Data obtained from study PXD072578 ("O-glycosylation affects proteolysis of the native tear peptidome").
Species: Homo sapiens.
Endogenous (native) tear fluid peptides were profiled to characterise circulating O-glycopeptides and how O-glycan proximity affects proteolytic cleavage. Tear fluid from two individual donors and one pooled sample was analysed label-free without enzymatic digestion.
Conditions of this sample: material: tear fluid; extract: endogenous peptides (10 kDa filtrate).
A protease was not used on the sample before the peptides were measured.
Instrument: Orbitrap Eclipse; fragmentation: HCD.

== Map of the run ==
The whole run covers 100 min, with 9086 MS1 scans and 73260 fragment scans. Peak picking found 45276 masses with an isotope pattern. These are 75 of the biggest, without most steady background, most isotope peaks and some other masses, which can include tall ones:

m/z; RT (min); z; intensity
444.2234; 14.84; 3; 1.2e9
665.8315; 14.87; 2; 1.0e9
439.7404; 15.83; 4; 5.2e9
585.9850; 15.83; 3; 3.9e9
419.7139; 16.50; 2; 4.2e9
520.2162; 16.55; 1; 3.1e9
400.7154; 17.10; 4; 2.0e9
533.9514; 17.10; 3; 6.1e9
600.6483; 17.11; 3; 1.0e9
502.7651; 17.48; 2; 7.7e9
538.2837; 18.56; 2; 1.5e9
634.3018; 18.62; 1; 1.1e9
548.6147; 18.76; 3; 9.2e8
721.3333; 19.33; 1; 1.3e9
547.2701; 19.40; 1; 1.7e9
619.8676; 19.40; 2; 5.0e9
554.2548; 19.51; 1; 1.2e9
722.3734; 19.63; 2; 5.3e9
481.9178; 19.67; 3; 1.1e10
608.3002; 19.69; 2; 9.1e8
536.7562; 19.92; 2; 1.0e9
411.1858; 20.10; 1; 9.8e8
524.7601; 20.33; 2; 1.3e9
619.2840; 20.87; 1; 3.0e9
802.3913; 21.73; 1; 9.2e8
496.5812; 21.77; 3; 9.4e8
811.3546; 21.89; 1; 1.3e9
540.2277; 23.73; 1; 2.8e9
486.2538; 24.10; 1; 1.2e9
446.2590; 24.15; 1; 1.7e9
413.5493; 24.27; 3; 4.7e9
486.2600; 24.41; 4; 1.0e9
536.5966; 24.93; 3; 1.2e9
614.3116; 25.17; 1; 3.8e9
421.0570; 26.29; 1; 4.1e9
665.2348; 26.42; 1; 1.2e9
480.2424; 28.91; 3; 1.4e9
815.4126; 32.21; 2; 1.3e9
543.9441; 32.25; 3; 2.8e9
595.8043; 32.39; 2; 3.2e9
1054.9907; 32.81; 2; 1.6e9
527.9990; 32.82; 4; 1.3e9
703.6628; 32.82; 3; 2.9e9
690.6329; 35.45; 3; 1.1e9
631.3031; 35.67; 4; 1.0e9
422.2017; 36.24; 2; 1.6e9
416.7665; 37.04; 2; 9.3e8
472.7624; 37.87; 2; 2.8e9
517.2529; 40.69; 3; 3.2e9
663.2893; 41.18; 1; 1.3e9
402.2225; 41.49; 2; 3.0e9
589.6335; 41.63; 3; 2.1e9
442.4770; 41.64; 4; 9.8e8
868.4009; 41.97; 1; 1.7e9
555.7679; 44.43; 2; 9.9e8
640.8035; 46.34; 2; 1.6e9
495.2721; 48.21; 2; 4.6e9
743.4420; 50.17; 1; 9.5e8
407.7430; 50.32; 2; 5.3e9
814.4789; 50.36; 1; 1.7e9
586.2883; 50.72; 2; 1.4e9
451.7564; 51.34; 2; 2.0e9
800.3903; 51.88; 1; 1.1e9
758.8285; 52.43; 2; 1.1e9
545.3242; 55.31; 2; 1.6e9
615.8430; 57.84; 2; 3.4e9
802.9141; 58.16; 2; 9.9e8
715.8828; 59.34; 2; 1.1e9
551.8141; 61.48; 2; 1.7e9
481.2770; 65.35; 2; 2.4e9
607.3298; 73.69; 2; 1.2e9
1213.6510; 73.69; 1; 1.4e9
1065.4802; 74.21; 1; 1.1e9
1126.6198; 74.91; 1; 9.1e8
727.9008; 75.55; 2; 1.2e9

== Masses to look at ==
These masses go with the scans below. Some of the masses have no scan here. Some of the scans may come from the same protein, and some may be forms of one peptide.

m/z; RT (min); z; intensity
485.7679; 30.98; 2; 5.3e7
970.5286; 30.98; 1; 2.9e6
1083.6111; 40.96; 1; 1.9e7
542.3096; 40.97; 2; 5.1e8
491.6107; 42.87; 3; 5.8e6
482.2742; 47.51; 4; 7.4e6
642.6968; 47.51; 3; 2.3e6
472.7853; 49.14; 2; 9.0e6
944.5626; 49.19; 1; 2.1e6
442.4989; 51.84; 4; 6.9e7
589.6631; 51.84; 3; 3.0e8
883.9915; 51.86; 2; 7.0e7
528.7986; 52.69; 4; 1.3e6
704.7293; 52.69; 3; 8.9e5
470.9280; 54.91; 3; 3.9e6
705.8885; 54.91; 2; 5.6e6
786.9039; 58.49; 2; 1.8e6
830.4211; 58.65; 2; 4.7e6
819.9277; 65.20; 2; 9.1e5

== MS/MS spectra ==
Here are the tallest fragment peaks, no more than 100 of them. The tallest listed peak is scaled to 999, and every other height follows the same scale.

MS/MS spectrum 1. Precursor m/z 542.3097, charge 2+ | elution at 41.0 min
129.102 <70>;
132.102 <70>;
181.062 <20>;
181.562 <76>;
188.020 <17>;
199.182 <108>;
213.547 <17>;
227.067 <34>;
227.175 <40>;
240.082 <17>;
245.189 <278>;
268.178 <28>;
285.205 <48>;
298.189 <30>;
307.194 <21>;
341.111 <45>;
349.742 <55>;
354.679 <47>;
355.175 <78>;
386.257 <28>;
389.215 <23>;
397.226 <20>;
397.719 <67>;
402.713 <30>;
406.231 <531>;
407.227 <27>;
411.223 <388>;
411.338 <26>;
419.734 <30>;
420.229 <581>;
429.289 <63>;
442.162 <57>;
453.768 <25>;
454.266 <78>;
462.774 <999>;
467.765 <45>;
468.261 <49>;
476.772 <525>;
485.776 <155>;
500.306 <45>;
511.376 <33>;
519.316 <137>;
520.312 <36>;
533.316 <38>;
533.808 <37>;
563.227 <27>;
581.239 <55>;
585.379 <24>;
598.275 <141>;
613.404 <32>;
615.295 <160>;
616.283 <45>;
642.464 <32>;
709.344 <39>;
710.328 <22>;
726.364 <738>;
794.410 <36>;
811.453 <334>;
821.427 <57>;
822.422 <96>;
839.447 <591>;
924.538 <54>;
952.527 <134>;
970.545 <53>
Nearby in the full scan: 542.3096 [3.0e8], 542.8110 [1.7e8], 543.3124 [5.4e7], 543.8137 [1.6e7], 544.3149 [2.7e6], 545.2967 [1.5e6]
First choice: [Gln->pyro-Glu]-QDNTRKIII (99%)
Ion assignments: 132.10 [y1]; 227.07 [b2]; 245.19 [y2]; 285.21 [internal-RK]; 341.11 [b3]; 354.68 [b6-H2O^2]; 355.18 [b6-NH3^2]; 386.26 [internal-TRK]; 411.22 [b7-H2O^2]; 420.23 [b7^2]; 429.29 [y7^2]; 442.16 [b4]; 467.77 [b8-H2O^2]; 468.26 [b8-NH3^2]; 476.77 [b8^2]; 511.38 [internal-RKII]; 533.32 [precursor-H2O^2]; 533.81 [precursor-NH3^2]; 581.24 [b5-NH3]; 598.28 [b5]; 642.46 [y5]; 709.34 [b6-NH3]; 726.36 [b6]; 811.45 [a7]; 821.43 [b7-H2O]; 822.42 [b7-NH3]; 839.45 [b7]; 924.54 [a8]; 952.53 [b8]

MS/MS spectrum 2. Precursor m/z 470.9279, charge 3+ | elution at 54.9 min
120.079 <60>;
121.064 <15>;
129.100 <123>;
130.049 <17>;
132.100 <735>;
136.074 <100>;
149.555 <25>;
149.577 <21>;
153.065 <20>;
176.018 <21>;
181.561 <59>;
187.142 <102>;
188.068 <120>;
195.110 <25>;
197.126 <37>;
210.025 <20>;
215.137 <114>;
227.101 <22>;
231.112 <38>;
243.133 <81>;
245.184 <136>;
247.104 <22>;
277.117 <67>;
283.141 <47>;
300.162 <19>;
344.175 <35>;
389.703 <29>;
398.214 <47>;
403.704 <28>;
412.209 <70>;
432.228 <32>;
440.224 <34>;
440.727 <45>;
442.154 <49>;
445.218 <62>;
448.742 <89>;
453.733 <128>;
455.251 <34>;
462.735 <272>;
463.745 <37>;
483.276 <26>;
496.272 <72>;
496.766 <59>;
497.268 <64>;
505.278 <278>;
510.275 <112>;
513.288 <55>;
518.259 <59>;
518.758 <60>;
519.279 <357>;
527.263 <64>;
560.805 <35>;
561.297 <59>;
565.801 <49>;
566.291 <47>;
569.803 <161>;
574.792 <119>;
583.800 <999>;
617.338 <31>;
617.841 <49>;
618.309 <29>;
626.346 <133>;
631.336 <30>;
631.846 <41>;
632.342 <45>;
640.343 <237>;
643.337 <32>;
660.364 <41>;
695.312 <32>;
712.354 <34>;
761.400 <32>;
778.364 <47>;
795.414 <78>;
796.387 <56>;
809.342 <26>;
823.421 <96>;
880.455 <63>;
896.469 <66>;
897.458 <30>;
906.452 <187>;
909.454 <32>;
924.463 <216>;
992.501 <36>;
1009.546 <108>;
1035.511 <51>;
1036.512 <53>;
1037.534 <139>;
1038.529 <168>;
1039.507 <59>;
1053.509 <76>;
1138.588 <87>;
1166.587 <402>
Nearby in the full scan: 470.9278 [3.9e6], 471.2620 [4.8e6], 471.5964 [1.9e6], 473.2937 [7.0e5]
First choice: KNNRFYTIEIL (99%)
Ion assignments: 120.08 [immonium F]; 132.10 [y1]; 136.07 [immonium Y]; 187.14 [internal-TI-CO]; 197.13 [internal-TI-H2O]; 215.14 [internal-TI]; 243.13 [internal-IE]; 245.18 [y2]; 403.70 [b6-NH3^2]; 412.21 [b6^2]; 453.73 [b7-H2O^2]; 462.74 [b7^2]; 496.27 [b4-NH3]; 510.28 [b8-H2O^2]; 513.29 [b4]; 519.28 [b8^2]; 574.79 [b9-H2O^2]; 583.80 [b9^2]; 631.34 [b10-H2O^2]; 640.34 [b10^2]; 643.34 [b5-NH3]; 660.36 [b5]; 823.42 [b6]; 896.47 [a7]; 906.45 [b7-H2O]; 924.46 [b7]; 1009.55 [a8]; 1037.53 [b8]; 1038.53 [b8 isotope]; 1138.59 [a9]; 1166.59 [b9]

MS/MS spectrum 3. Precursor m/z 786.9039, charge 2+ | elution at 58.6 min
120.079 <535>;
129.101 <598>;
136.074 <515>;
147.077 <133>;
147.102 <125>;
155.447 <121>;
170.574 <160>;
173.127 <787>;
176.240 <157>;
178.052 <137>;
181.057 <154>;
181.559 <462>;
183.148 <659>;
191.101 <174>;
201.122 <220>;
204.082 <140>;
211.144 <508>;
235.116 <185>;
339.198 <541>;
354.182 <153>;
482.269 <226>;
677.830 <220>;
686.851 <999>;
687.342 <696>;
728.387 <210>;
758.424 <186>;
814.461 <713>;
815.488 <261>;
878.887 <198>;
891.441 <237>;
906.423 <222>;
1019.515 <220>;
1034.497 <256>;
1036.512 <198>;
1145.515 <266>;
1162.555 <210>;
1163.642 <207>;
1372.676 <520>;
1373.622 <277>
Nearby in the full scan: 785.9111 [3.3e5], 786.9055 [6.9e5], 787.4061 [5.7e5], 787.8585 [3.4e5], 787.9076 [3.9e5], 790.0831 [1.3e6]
First choice: SIPLQGAFNYKYTA (99%)
Ion assignments: 120.08 [immonium F]; 136.07 [immonium Y]; 173.13 [a2]; 183.15 [internal-IP-CO]; 191.10 [y2]; 201.12 [b2]; 211.14 [internal-IP]; 482.27 [y4]; 677.83 [y12-H2O^2]; 686.85 [y12^2]; 814.46 [b8]; 906.42 [y7]; 1034.50 [y9]; 1145.52 [y10-NH3]; 1162.56 [y10]; 1372.68 [y12]

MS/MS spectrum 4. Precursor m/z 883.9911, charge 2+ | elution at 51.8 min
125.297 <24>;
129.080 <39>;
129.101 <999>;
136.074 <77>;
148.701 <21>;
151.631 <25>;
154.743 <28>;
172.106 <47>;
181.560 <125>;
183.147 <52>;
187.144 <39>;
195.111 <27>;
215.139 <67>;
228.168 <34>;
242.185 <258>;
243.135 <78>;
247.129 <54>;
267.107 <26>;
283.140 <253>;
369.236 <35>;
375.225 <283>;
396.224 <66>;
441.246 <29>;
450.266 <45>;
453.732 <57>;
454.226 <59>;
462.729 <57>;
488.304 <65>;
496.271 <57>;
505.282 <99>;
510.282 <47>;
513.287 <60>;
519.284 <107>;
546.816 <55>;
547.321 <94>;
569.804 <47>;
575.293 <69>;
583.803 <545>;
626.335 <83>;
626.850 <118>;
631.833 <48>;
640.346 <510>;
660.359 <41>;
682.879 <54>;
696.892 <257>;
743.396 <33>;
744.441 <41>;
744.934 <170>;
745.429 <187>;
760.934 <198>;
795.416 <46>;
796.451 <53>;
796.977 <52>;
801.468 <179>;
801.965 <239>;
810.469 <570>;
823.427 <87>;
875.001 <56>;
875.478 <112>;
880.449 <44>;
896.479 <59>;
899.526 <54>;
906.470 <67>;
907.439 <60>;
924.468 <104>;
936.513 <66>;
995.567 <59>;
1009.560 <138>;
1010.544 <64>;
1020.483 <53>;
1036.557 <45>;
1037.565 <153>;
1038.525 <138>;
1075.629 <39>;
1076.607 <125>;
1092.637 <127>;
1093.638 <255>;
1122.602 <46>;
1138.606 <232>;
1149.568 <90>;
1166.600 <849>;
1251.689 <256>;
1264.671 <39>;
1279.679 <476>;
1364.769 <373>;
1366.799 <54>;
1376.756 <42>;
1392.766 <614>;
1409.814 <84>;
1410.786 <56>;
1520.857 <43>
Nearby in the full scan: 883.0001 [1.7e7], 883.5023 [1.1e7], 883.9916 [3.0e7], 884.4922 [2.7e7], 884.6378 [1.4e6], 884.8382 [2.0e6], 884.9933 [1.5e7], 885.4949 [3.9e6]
Against scan 2, this peptide measures about 356.21 Da heavier. The peaks in common include scan 2's b4, b5, b6, b7, b8^2, b9, b9^2 and b10^2. Shifted by that mass: that scan's y1 to 488.30 (y4 here).
First choice: KNNRFYTIEILKVE (99%)
Ion assignments: 136.07 [immonium Y]; 187.14 [internal-TI-CO]; 215.14 [internal-TI]; 242.19 [internal-LK]; 243.14 [internal-IE]; 247.13 [y2]; 375.23 [y3]; 453.73 [b7-H2O^2]; 454.23 [b7-NH3^2]; 488.30 [y4]; 496.27 [b4-NH3]; 510.28 [b8-H2O^2]; 513.29 [b4]; 519.28 [b8^2]; 575.29 [b9-NH3^2]; 583.80 [b9^2]; 631.83 [b10-NH3^2]; 640.35 [b10^2]; 660.36 [b5]; 696.89 [b11^2]; 760.93 [b12^2]; 801.47 [b13-H2O^2]; 801.97 [b13-NH3^2]; 810.47 [b13^2]; 823.43 [b6]; 875.00 [precursor-H2O^2]; 875.48 [precursor-NH3^2]; 896.48 [a7]; 906.47 [b7-H2O]; 907.44 [b7-NH3]; 924.47 [b7]; 1009.56 [a8]; 1037.57 [b8]; 1138.61 [a9]; 1149.57 [b9-NH3]; 1166.60 [b9]; 1251.69 [a10]; 1279.68 [b10]; 1364.77 [a11]; 1392.77 [b11]; 1410.79 [y11]; 1520.86 [b12]

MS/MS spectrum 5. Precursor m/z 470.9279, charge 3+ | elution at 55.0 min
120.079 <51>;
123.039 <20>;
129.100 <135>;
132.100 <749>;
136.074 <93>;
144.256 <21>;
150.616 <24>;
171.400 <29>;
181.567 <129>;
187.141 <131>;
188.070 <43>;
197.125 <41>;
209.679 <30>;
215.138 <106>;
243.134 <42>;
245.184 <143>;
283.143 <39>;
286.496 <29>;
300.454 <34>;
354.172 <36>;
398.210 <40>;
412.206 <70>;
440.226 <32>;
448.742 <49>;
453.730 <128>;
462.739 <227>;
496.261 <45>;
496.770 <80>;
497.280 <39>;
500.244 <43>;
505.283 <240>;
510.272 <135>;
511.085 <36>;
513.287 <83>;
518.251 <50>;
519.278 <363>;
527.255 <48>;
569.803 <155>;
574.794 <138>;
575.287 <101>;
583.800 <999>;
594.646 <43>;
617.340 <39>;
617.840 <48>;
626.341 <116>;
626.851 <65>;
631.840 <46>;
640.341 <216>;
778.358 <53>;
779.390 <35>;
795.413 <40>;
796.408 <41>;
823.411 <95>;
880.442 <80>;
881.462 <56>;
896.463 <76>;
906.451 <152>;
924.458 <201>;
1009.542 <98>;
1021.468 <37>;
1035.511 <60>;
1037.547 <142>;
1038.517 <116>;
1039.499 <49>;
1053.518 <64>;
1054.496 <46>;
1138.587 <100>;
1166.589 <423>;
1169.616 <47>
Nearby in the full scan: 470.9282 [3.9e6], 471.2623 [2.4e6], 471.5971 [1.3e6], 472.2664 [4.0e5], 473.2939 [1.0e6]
The same precursor as scan 2 and at about the same time. Shared peaks include that scan's b7^2, b8, b8^2, b9, b9^2, b10^2, y1 and y2.
First choice: KNNRFYTIEIL (99%)
Ion assignments: 120.08 [immonium F]; 132.10 [y1]; 136.07 [immonium Y]; 187.14 [internal-TI-CO]; 215.14 [internal-TI]; 243.13 [internal-IE]; 245.18 [y2]; 412.21 [b6^2]; 453.73 [b7-H2O^2]; 462.74 [b7^2]; 496.26 [b4-NH3]; 510.27 [b8-H2O^2]; 513.29 [b4]; 519.28 [b8^2]; 574.79 [b9-H2O^2]; 575.29 [b9-NH3^2]; 583.80 [b9^2]; 640.34 [b10^2]; 823.41 [b6]; 896.46 [a7]; 906.45 [b7-H2O]; 924.46 [b7]; 1037.55 [b8]; 1138.59 [a9]; 1166.59 [b9]

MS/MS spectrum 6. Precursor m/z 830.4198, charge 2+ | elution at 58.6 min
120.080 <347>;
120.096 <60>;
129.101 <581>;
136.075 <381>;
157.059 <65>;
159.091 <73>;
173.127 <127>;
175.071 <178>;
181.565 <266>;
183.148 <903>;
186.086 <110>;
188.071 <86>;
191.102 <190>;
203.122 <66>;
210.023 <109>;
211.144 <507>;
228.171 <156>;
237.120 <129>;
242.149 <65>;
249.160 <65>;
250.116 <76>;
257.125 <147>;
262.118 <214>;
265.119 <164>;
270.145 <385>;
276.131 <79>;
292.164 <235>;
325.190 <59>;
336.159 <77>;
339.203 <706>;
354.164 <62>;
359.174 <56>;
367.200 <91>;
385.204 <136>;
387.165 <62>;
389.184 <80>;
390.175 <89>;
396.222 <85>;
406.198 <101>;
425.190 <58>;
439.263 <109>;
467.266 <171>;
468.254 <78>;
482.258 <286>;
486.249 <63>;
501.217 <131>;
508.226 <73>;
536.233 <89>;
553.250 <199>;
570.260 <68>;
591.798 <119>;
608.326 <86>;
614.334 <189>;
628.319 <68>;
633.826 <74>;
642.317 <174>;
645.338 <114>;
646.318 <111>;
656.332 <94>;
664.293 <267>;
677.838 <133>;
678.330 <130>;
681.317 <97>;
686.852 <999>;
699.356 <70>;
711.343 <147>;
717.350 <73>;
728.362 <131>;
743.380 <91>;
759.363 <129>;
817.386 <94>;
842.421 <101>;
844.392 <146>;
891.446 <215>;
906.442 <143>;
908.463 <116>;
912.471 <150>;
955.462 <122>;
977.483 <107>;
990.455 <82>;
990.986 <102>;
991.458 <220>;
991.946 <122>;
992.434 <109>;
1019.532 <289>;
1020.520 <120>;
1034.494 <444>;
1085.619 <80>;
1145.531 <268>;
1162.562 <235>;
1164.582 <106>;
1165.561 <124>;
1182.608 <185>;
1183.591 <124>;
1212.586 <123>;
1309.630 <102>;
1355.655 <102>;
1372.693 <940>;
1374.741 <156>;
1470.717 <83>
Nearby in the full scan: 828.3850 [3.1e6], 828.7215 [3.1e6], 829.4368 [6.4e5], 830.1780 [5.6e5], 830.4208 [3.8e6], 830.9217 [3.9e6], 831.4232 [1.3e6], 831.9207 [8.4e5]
Compared with scan 3, this peptide measures about 87.03 Da heavier. Shared peaks include scan 3's y2, y4, y7, y9, y10, y12 and y12^2.
First choice: SSIPLQGAFNYKYTA (99%)
Ion assignments: 120.08 [immonium F]; 136.08 [immonium Y]; 157.06 [b2-H2O]; 175.07 [b2]; 191.10 [y2]; 257.13 [internal-QGA]; 270.15 [b3-H2O]; 336.16 [y3-H2O]; 339.20 [internal-PLQ]; 354.16 [y3]; 367.20 [b4-H2O]; 385.20 [b4]; 390.18 [internal-GAFN]; 396.22 [internal-PLQG]; 482.26 [y4]; 614.33 [internal-PLQGAF]; 645.34 [b12-NH3^2]; 677.84 [y12-H2O^2]; 678.33 [y12-NH3^2]; 686.85 [y12^2]; 743.38 [y13^2]; 759.36 [y6]; 906.44 [y7]; 977.48 [y8]; 1034.49 [y9]; 1145.53 [y10-NH3]; 1162.56 [y10]; 1355.66 [y12-NH3]; 1372.69 [y12]

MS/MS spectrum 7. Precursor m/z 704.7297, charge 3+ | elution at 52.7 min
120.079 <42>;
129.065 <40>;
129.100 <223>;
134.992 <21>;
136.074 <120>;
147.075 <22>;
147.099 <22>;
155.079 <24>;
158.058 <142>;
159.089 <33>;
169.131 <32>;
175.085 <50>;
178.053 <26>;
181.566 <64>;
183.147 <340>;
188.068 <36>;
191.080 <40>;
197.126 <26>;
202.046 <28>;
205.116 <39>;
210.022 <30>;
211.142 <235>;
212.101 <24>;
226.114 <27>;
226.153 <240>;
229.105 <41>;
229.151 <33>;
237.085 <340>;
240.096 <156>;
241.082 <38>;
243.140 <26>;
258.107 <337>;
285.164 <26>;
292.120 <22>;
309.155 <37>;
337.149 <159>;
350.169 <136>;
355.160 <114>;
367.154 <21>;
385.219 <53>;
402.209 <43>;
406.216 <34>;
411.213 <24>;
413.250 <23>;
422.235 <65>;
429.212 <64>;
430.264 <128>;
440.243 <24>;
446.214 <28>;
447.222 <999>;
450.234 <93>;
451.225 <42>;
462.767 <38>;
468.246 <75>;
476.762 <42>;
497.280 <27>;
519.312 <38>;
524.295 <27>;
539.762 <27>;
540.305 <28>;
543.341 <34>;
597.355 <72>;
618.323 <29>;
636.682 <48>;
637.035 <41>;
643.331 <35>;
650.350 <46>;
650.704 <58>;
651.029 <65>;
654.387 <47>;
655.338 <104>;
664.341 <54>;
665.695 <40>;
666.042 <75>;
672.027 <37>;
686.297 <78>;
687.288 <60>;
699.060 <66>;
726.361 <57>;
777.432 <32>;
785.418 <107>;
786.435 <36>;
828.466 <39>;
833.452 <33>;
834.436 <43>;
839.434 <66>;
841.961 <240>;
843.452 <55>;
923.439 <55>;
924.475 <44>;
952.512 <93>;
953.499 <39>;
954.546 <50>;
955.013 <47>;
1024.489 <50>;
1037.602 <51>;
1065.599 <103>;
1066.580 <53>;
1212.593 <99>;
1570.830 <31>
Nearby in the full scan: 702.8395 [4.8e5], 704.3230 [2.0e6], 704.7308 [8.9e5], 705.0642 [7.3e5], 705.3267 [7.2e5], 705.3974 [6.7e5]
Compared with scan 1, the neutral mass is about 1028.56 Da heavier. Shared peaks include that scan's b6, b7, b8 and b8^2.
First choice: [Gln->pyro-Glu]-QDNTRKIIIKNFDIPKSV (99%)
Ion assignments: 120.08 [immonium F]; 205.12 [y2]; 355.16 [b6-NH3^2]; 411.21 [b7-H2O^2]; 430.26 [y4]; 468.25 [b8-NH3^2]; 476.76 [b8^2]; 524.30 [y9^2]; 543.34 [y5]; 597.36 [b10^2]; 654.39 [b11^2]; 699.06 [precursor-NH3^3]; 726.36 [b6]; 785.42 [b13^2]; 833.45 [b14-NH3^2]; 839.43 [b7]; 841.96 [b14^2]; 952.51 [b8]; 954.55 [b16^2]; 1037.60 [a9]; 1065.60 [b9]

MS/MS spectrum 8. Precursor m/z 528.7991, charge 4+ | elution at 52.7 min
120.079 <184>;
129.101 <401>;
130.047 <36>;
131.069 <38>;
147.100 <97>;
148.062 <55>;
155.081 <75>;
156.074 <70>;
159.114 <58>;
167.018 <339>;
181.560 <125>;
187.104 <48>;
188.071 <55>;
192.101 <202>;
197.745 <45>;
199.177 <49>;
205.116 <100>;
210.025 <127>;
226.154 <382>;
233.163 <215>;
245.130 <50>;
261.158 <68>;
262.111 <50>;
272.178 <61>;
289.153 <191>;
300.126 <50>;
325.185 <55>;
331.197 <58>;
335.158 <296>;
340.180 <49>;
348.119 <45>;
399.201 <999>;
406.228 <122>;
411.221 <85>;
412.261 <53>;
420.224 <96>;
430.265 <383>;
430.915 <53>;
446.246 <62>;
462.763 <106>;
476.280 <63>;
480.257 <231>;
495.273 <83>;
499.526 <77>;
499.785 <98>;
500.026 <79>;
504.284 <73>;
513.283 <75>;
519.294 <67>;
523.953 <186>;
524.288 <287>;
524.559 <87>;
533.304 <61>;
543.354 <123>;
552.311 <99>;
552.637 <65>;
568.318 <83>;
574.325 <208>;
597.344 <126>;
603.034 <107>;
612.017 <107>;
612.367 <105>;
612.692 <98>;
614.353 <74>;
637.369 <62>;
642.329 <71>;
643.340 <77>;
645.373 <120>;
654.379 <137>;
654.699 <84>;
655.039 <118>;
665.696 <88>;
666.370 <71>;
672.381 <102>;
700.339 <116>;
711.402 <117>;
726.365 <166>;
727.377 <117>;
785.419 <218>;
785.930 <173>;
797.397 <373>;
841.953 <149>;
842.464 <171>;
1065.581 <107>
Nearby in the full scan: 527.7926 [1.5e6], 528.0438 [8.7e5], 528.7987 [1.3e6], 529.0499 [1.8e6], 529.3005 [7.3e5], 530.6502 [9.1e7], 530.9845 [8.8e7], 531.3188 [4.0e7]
The same neutral mass as scan 7, in a different charge state and at about the same time. Recurring here: scan 7's b10^2, b11^2, b13^2, b14^2, y2, y4, y5 and y9^2.
First choice: [Gln->pyro-Glu]-QDNTRKIIIKNFDIPKSV (99%)
Ion assignments: 120.08 [immonium F]; 187.10 [y2-H2O]; 205.12 [y2]; 272.18 [y5^2]; 411.22 [b7-H2O^2]; 412.26 [y4-H2O]; 420.22 [b7^2]; 430.27 [y4]; 523.95 [b13^3]; 524.29 [y9^2]; 533.30 [b9^2]; 543.35 [y5]; 597.34 [b10^2]; 637.37 [y11^2]; 645.37 [b11-H2O^2]; 654.38 [b11^2]; 665.70 [b17^3]; 726.37 [b6]; 785.42 [b13^2]; 841.95 [b14^2]

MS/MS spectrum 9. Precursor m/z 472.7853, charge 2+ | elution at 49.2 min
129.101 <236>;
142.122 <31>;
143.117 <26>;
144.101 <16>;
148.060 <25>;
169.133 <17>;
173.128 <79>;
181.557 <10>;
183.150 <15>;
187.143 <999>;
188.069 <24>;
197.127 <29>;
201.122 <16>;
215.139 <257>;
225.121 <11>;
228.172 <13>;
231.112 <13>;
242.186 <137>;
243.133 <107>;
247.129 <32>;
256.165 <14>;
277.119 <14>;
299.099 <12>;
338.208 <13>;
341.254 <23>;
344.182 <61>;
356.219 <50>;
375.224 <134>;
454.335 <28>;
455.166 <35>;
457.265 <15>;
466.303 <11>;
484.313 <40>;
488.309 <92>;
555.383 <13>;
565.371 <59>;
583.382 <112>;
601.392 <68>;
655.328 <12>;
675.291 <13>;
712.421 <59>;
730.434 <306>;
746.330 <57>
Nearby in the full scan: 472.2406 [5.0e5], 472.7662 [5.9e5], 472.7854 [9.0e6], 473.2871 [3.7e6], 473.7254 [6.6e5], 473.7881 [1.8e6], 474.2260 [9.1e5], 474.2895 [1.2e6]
Against scan 4, the neutral mass is about 822.41 Da lighter. Recurring here: that scan's y2, y3 and y4. Shifted by that mass: scan 4's b9 to 344.18 (b3 here), b10 to 457.27 (b4 here).
First choice: TIEILKVE (98%)
Ion assignments: 148.06 [y1]; 187.14 [a2]; 197.13 [b2-H2O]; 215.14 [b2]; 225.12 [internal-IE-H2O]; 228.17 [internal-KV]; 242.19 [internal-LK]; 243.13 [internal-IE]; 247.13 [y2]; 338.21 [internal-IEI-H2O]; 341.25 [internal-LKV]; 344.18 [b3]; 356.22 [internal-IEI]; 375.22 [y3]; 454.34 [internal-ILKV]; 457.27 [b4]; 484.31 [internal-EILK]; 488.31 [y4]; 583.38 [y5-H2O]; 601.39 [y5]; 712.42 [y6-H2O]; 730.43 [y6]

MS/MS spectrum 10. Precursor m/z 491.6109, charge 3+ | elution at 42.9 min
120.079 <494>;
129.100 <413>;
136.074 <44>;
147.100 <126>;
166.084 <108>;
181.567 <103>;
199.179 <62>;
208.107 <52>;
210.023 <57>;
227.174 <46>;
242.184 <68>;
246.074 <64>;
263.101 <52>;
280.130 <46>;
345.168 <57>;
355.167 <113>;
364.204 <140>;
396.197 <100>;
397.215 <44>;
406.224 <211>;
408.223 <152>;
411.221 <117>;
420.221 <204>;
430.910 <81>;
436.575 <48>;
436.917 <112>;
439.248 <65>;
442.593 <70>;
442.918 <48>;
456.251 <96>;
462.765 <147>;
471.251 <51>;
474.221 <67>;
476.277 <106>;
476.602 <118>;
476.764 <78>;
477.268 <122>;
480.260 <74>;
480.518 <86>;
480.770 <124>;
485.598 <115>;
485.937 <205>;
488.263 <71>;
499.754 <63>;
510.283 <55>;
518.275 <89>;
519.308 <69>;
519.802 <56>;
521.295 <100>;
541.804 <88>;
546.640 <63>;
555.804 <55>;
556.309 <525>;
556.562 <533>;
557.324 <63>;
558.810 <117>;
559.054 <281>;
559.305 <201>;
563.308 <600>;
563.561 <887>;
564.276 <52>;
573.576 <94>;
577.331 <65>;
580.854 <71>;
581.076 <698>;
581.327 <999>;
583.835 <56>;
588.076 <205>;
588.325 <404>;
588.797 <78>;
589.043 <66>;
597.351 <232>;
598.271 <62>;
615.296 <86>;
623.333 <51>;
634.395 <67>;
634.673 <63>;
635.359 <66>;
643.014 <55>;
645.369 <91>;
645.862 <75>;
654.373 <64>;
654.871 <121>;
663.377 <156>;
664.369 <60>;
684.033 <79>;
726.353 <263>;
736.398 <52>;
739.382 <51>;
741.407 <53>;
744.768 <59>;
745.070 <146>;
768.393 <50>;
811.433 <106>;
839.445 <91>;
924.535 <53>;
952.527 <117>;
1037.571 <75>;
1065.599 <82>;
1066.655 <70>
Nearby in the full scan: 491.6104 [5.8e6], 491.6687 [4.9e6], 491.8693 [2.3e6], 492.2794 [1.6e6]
Compared with scan 1, the neutral mass is about 389.21 Da heavier. The peaks in common include that scan's b6, b7, b7^2, b8 and b8^2. Moved by the same mass: that scan's y2 to 634.40 (y5 here).
First choice: [Gln->pyro-Glu]-QDNTRKIIIKNF (99%)
Ion assignments: 120.08 [immonium F]; 166.08 [y1]; 263.10 [y2-NH3]; 280.13 [y2]; 355.17 [b6-NH3^2]; 408.22 [y3]; 411.22 [b7-H2O^2]; 420.22 [b7^2]; 476.76 [b8^2]; 485.94 [precursor-NH3^3]; 597.35 [b10^2]; 634.40 [y5]; 645.37 [b11-H2O^2]; 645.86 [b11-NH3^2]; 654.37 [b11^2]; 726.35 [b6]; 839.45 [b7]; 952.53 [b8]; 1065.60 [b9]

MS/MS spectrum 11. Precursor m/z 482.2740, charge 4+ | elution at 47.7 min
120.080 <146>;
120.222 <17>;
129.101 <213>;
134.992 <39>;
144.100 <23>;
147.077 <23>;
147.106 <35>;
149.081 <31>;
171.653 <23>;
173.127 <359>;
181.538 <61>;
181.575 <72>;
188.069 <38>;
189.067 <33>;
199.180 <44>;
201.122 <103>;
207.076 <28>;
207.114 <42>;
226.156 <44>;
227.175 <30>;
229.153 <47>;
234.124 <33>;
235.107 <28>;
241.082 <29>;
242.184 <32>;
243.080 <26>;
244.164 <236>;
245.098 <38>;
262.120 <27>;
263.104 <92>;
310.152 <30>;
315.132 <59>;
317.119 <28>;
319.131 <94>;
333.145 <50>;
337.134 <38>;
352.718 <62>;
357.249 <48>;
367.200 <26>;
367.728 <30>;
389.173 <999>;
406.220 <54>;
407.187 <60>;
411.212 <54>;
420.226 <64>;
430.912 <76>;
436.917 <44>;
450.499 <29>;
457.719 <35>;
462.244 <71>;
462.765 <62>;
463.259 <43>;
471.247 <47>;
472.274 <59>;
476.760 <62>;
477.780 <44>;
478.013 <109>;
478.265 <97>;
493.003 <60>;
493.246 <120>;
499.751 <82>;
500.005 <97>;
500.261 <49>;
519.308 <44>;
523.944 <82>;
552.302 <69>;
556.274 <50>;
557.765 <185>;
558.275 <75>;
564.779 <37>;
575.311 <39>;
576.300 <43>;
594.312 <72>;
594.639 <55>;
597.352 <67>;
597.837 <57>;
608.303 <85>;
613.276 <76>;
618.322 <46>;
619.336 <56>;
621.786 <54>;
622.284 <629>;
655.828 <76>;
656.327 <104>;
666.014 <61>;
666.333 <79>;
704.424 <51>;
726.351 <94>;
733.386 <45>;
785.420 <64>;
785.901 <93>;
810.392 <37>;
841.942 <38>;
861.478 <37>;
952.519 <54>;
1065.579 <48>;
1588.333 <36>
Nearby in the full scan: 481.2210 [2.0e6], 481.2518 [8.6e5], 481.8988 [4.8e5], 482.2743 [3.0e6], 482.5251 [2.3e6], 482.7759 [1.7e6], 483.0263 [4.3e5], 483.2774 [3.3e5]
Relative to scan 7, the neutral mass is about 186.10 Da lighter. Recurring here: that scan's b6, b8, b8^2, b10^2 and b13^2. Shifted by that mass: scan 7's y4 to 244.16 (y2 here), y5 to 357.25 (y3 here).
First choice: [Gln->pyro-Glu]-QDNTRKIIIKNFDIPK (99%)
Ion assignments: 120.08 [immonium F]; 129.10 [y1-H2O]; 226.16 [y2-H2O]; 244.16 [y2]; 357.25 [y3]; 367.20 [y6^2]; 411.21 [b7-H2O^2]; 420.23 [b7^2]; 472.27 [y4]; 476.76 [b8^2]; 478.01 [precursor-NH3^4]; 478.27 [precursor-NH3^4 isotope]; 523.94 [b13^3]; 597.35 [b10^2]; 619.34 [y5]; 726.35 [b6]; 733.39 [y6]; 785.42 [b13^2]; 861.48 [y7]; 952.52 [b8]

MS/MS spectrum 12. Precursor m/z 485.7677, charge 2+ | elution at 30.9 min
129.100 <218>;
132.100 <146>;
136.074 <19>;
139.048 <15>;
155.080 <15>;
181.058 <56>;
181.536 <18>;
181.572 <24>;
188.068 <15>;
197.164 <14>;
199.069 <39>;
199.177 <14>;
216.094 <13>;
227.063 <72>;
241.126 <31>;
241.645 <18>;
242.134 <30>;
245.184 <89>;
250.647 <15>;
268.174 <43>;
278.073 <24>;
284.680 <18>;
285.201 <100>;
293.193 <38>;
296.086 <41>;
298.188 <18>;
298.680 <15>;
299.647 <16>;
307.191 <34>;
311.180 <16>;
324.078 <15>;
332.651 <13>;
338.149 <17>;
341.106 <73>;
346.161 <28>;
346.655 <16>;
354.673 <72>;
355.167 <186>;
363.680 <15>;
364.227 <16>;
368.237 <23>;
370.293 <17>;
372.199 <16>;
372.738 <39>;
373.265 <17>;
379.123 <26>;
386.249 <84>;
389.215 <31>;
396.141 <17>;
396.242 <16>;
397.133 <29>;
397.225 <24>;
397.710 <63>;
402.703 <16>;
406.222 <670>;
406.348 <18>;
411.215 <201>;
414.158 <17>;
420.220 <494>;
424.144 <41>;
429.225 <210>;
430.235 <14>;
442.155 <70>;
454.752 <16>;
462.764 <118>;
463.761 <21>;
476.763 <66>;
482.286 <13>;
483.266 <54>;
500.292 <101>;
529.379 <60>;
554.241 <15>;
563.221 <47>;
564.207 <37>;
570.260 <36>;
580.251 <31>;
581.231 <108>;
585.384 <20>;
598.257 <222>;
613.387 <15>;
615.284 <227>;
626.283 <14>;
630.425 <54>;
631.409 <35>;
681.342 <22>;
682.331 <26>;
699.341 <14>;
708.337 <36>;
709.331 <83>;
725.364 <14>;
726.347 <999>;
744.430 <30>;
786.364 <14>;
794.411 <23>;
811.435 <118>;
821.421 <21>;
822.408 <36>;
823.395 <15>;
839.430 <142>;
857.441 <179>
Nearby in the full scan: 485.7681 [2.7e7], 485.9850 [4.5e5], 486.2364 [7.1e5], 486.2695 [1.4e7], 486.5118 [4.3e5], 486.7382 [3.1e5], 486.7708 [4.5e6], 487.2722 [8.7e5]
Against scan 1, this peptide measures about 113.08 Da lighter. Recurring here: that scan's b2, b3, b4, b6, b7, b7^2, y1 and y2. Moved by the same mass, divided by the ion's charge: that scan's y5 to 529.38 (y4 here), y7^2 to 372.74 (y6^2 here).
First choice: [Gln->pyro-Glu]-QDNTRKII (99%)
Ion assignments: 132.10 [y1]; 199.07 [a2]; 227.06 [b2]; 245.18 [y2]; 285.20 [internal-RK]; 324.08 [b3-NH3]; 341.11 [b3]; 354.67 [b6-H2O^2]; 355.17 [b6-NH3^2]; 363.68 [b6^2]; 364.23 [y6-NH3^2]; 368.24 [internal-TRK-H2O]; 372.20 [internal-NTR]; 372.74 [y6^2]; 386.25 [internal-TRK]; 411.22 [b7-H2O^2]; 414.16 [a4]; 420.22 [b7^2]; 424.14 [b4-H2O]; 442.16 [b4]; 476.76 [precursor-H2O^2]; 500.29 [internal-NTRK]; 529.38 [y4]; 570.26 [a5]; 580.25 [b5-H2O]; 581.23 [b5-NH3]; 598.26 [b5]; 630.43 [y5]; 708.34 [b6-H2O]; 709.33 [b6-NH3]; 726.35 [b6]; 811.44 [a7]; 821.42 [b7-H2O]; 822.41 [b7-NH3]; 839.43 [b7]

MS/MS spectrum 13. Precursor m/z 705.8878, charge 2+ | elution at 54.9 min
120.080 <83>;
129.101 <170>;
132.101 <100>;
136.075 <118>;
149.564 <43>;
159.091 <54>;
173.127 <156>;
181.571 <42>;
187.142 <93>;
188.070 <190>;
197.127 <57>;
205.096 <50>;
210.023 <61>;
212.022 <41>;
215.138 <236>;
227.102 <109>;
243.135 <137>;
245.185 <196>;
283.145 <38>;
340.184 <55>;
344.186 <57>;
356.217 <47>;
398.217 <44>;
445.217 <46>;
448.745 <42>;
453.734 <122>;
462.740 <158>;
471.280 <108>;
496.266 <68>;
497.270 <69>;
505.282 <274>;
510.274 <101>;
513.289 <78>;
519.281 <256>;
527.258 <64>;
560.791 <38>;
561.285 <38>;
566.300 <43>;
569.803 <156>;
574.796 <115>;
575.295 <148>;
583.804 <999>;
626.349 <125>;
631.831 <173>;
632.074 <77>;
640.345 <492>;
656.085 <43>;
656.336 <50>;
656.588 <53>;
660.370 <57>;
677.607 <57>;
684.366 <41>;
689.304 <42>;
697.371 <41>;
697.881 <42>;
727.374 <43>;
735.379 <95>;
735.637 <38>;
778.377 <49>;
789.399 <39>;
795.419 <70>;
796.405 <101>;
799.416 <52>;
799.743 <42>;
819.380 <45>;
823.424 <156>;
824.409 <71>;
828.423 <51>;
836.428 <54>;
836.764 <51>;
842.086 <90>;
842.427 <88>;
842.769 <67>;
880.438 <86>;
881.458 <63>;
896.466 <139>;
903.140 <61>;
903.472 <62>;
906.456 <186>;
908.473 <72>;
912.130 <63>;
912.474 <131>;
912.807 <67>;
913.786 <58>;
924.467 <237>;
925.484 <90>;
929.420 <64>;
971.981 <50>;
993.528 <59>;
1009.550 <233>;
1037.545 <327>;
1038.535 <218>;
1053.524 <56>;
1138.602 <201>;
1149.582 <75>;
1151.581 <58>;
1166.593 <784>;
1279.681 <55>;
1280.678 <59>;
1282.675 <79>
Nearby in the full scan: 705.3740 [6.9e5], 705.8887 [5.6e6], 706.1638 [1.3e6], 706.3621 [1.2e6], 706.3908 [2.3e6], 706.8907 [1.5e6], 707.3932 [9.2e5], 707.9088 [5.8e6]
The same neutral mass as scan 2, at another charge and at about the same time. Recurring here: that scan's b7^2, b8, b8^2, b9, b9^2, b10^2, y1 and y2.
First choice: KNNRFYTIEIL (99%)
Ion assignments: 120.08 [immonium F]; 132.10 [y1]; 136.08 [immonium Y]; 187.14 [internal-TI-CO]; 197.13 [internal-TI-H2O]; 215.14 [internal-TI]; 243.14 [internal-IE]; 245.19 [y2]; 356.22 [y3-H2O]; 453.73 [b7-H2O^2]; 462.74 [b7^2]; 496.27 [b4-NH3]; 510.27 [b8-H2O^2]; 513.29 [b4]; 519.28 [b8^2]; 574.80 [b9-H2O^2]; 575.30 [b9-NH3^2]; 583.80 [b9^2]; 631.83 [b10-NH3^2]; 640.35 [b10^2]; 660.37 [b5]; 697.37 [precursor-NH3^2]; 823.42 [b6]; 906.46 [b7-H2O]; 924.47 [b7]; 1037.55 [b8]; 1138.60 [a9]; 1149.58 [b9-NH3]; 1166.59 [b9]; 1279.68 [b10]; 1280.68 [b10 isotope]; 1282.68 [y10]

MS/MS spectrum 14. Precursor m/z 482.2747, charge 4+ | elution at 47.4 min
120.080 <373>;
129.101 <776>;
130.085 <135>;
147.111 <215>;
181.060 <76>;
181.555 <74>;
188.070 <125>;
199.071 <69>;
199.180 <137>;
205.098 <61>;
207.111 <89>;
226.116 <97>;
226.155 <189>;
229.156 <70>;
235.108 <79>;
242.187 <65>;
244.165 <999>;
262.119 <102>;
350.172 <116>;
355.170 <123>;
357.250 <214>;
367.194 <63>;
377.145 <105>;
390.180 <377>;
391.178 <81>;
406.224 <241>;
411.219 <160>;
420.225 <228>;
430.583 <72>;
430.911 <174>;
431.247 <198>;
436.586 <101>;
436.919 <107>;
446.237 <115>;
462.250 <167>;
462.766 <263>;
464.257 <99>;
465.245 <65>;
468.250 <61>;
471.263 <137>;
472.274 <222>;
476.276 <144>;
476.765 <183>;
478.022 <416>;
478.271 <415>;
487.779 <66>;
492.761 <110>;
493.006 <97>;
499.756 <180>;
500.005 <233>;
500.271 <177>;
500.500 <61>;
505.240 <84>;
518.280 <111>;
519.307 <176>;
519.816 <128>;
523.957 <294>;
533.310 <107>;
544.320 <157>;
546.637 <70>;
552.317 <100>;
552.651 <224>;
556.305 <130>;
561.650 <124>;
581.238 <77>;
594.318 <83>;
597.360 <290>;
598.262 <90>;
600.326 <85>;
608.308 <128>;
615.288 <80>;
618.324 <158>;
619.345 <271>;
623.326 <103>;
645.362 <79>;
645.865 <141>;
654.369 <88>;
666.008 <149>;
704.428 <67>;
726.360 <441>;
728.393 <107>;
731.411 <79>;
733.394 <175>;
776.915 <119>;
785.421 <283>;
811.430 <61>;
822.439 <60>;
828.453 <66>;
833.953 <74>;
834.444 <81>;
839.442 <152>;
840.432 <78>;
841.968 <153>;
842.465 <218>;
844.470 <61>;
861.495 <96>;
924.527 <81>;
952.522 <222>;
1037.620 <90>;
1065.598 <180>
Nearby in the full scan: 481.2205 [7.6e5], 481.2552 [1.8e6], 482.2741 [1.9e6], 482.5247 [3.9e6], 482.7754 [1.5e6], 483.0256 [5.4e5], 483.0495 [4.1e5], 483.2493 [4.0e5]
Same precursor as scan 11 and at about the same time. Shared peaks include that scan's b13^3, y2, y3, y4, y5, y6, y6^2 and y7.
First choice: [Gln->pyro-Glu]-QDNTRKIIIKNFDIPK (99%)
Ion assignments: 120.08 [immonium F]; 129.10 [y1-H2O]; 130.09 [y1-NH3]; 147.11 [y1]; 199.07 [a2]; 226.16 [y2-H2O]; 242.19 [internal-KI]; 244.17 [y2]; 262.12 [internal-NF]; 355.17 [b6-NH3^2]; 357.25 [y3]; 367.19 [y6^2]; 377.15 [internal-NFD]; 411.22 [b7-H2O^2]; 420.23 [b7^2]; 431.25 [y7^2]; 436.59 [b11^3]; 436.92 [b11^3 isotope]; 468.25 [b8-NH3^2]; 472.27 [y4]; 476.77 [b8^2]; 478.02 [precursor-NH3^4]; 478.27 [precursor-NH3^4 isotope]; 487.78 [y8^2]; 505.24 [internal-KNFD]; 523.96 [b13^3]; 533.31 [b9^2]; 544.32 [y9^2]; 561.65 [b14^3]; 581.24 [b5-NH3]; 597.36 [b10^2]; 598.26 [b5]; 619.35 [y5]; 645.36 [b11-H2O^2]; 645.87 [b11-NH3^2]; 654.37 [b11^2]; 726.36 [b6]; 733.39 [y6]; 776.92 [b13-NH3^2]; 785.42 [b13^2]; 839.44 [b7]; 841.97 [b14^2]; 842.47 [b14^2 isotope]; 844.47 [y7-NH3]; 861.50 [y7]; 924.53 [a8]; 952.52 [b8]; 1065.60 [b9]

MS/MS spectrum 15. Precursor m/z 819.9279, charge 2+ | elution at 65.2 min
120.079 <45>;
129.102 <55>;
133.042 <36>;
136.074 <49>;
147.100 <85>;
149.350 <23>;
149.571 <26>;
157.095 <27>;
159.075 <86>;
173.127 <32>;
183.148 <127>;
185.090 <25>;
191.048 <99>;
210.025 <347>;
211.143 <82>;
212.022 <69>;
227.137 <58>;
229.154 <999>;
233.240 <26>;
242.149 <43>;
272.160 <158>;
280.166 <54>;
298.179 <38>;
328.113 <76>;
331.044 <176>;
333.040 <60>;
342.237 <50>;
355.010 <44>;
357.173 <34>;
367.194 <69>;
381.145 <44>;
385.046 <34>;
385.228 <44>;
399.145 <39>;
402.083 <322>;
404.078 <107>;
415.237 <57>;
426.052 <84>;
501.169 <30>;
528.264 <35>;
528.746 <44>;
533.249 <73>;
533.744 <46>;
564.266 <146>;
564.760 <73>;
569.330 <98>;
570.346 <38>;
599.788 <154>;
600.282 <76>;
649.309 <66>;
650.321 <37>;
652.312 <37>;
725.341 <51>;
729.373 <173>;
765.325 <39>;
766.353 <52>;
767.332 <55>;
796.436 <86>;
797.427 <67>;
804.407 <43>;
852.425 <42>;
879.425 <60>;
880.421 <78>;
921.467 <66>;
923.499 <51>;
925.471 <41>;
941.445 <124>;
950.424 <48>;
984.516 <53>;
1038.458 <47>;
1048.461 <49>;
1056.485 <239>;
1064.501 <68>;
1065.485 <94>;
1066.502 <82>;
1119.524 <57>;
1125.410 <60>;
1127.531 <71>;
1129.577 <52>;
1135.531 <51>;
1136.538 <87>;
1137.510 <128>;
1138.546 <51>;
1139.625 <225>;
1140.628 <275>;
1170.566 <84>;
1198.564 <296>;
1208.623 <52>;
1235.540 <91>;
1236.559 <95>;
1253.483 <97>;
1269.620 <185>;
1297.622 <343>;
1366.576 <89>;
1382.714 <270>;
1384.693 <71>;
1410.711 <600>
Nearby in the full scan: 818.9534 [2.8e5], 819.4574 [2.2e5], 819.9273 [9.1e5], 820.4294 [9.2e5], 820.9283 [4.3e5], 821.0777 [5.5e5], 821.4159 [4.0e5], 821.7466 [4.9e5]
First choice: RELGIC[Carbamidomethyl]PDDAAVIPI (99%)
Ion assignments: 133.04 [immonium C(cam)]; 211.14 [y2-H2O]; 229.15 [y2]; 242.15 [internal-AAV]; 328.11 [internal-PDD]; 342.24 [y3]; 528.75 [b9^2]; 564.27 [b10^2]; 569.33 [b5]; 599.79 [b11^2]; 649.31 [b12^2]; 729.37 [b6]; 941.45 [b8]; 1038.46 [b9-H2O]; 1056.49 [b9]; 1127.53 [b10]; 1170.57 [a11]; 1198.56 [b11]; 1297.62 [b12]; 1382.71 [a13]; 1410.71 [b13]

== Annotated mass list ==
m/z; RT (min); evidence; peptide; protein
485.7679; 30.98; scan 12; [Gln->pyro-Glu]-QDNTRKII; PIP
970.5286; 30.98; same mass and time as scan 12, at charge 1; [Gln->pyro-Glu]-QDNTRKII; PIP
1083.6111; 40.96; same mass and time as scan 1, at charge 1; [Gln->pyro-Glu]-QDNTRKIII; PIP
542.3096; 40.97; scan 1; [Gln->pyro-Glu]-QDNTRKIII; PIP
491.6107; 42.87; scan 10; [Gln->pyro-Glu]-QDNTRKIIIKNF; PIP
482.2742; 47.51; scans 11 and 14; [Gln->pyro-Glu]-QDNTRKIIIKNFDIPK; PIP
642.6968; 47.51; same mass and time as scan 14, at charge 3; [Gln->pyro-Glu]-QDNTRKIIIKNFDIPK; PIP
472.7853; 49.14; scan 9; TIEILKVE; PIP
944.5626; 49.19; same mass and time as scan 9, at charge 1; TIEILKVE; PIP
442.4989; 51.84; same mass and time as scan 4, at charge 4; KNNRFYTIEILKVE; PIP
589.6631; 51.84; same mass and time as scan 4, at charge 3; KNNRFYTIEILKVE; PIP
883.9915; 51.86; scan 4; KNNRFYTIEILKVE; PIP
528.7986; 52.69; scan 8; [Gln->pyro-Glu]-QDNTRKIIIKNFDIPKSV; PIP
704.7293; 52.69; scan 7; [Gln->pyro-Glu]-QDNTRKIIIKNFDIPKSV; PIP
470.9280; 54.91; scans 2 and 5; KNNRFYTIEIL; PIP
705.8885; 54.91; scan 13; KNNRFYTIEIL; PIP
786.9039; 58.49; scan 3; SIPLQGAFNYKYTA; PIP
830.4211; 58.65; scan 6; SSIPLQGAFNYKYTA; PIP
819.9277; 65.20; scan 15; RELGIC[Carbamidomethyl]PDDAAVIPI; PIP

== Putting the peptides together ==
- Scans 1, 2, 3, 4, 5, 6, 7, 8, 9, 10, 11, 12, 13, 14 and 15: 11 peptides of Prolactin-inducible protein (PIP, P12273). These scans cover residues 29-46, 74-88 and 118-146 of its 146 residues.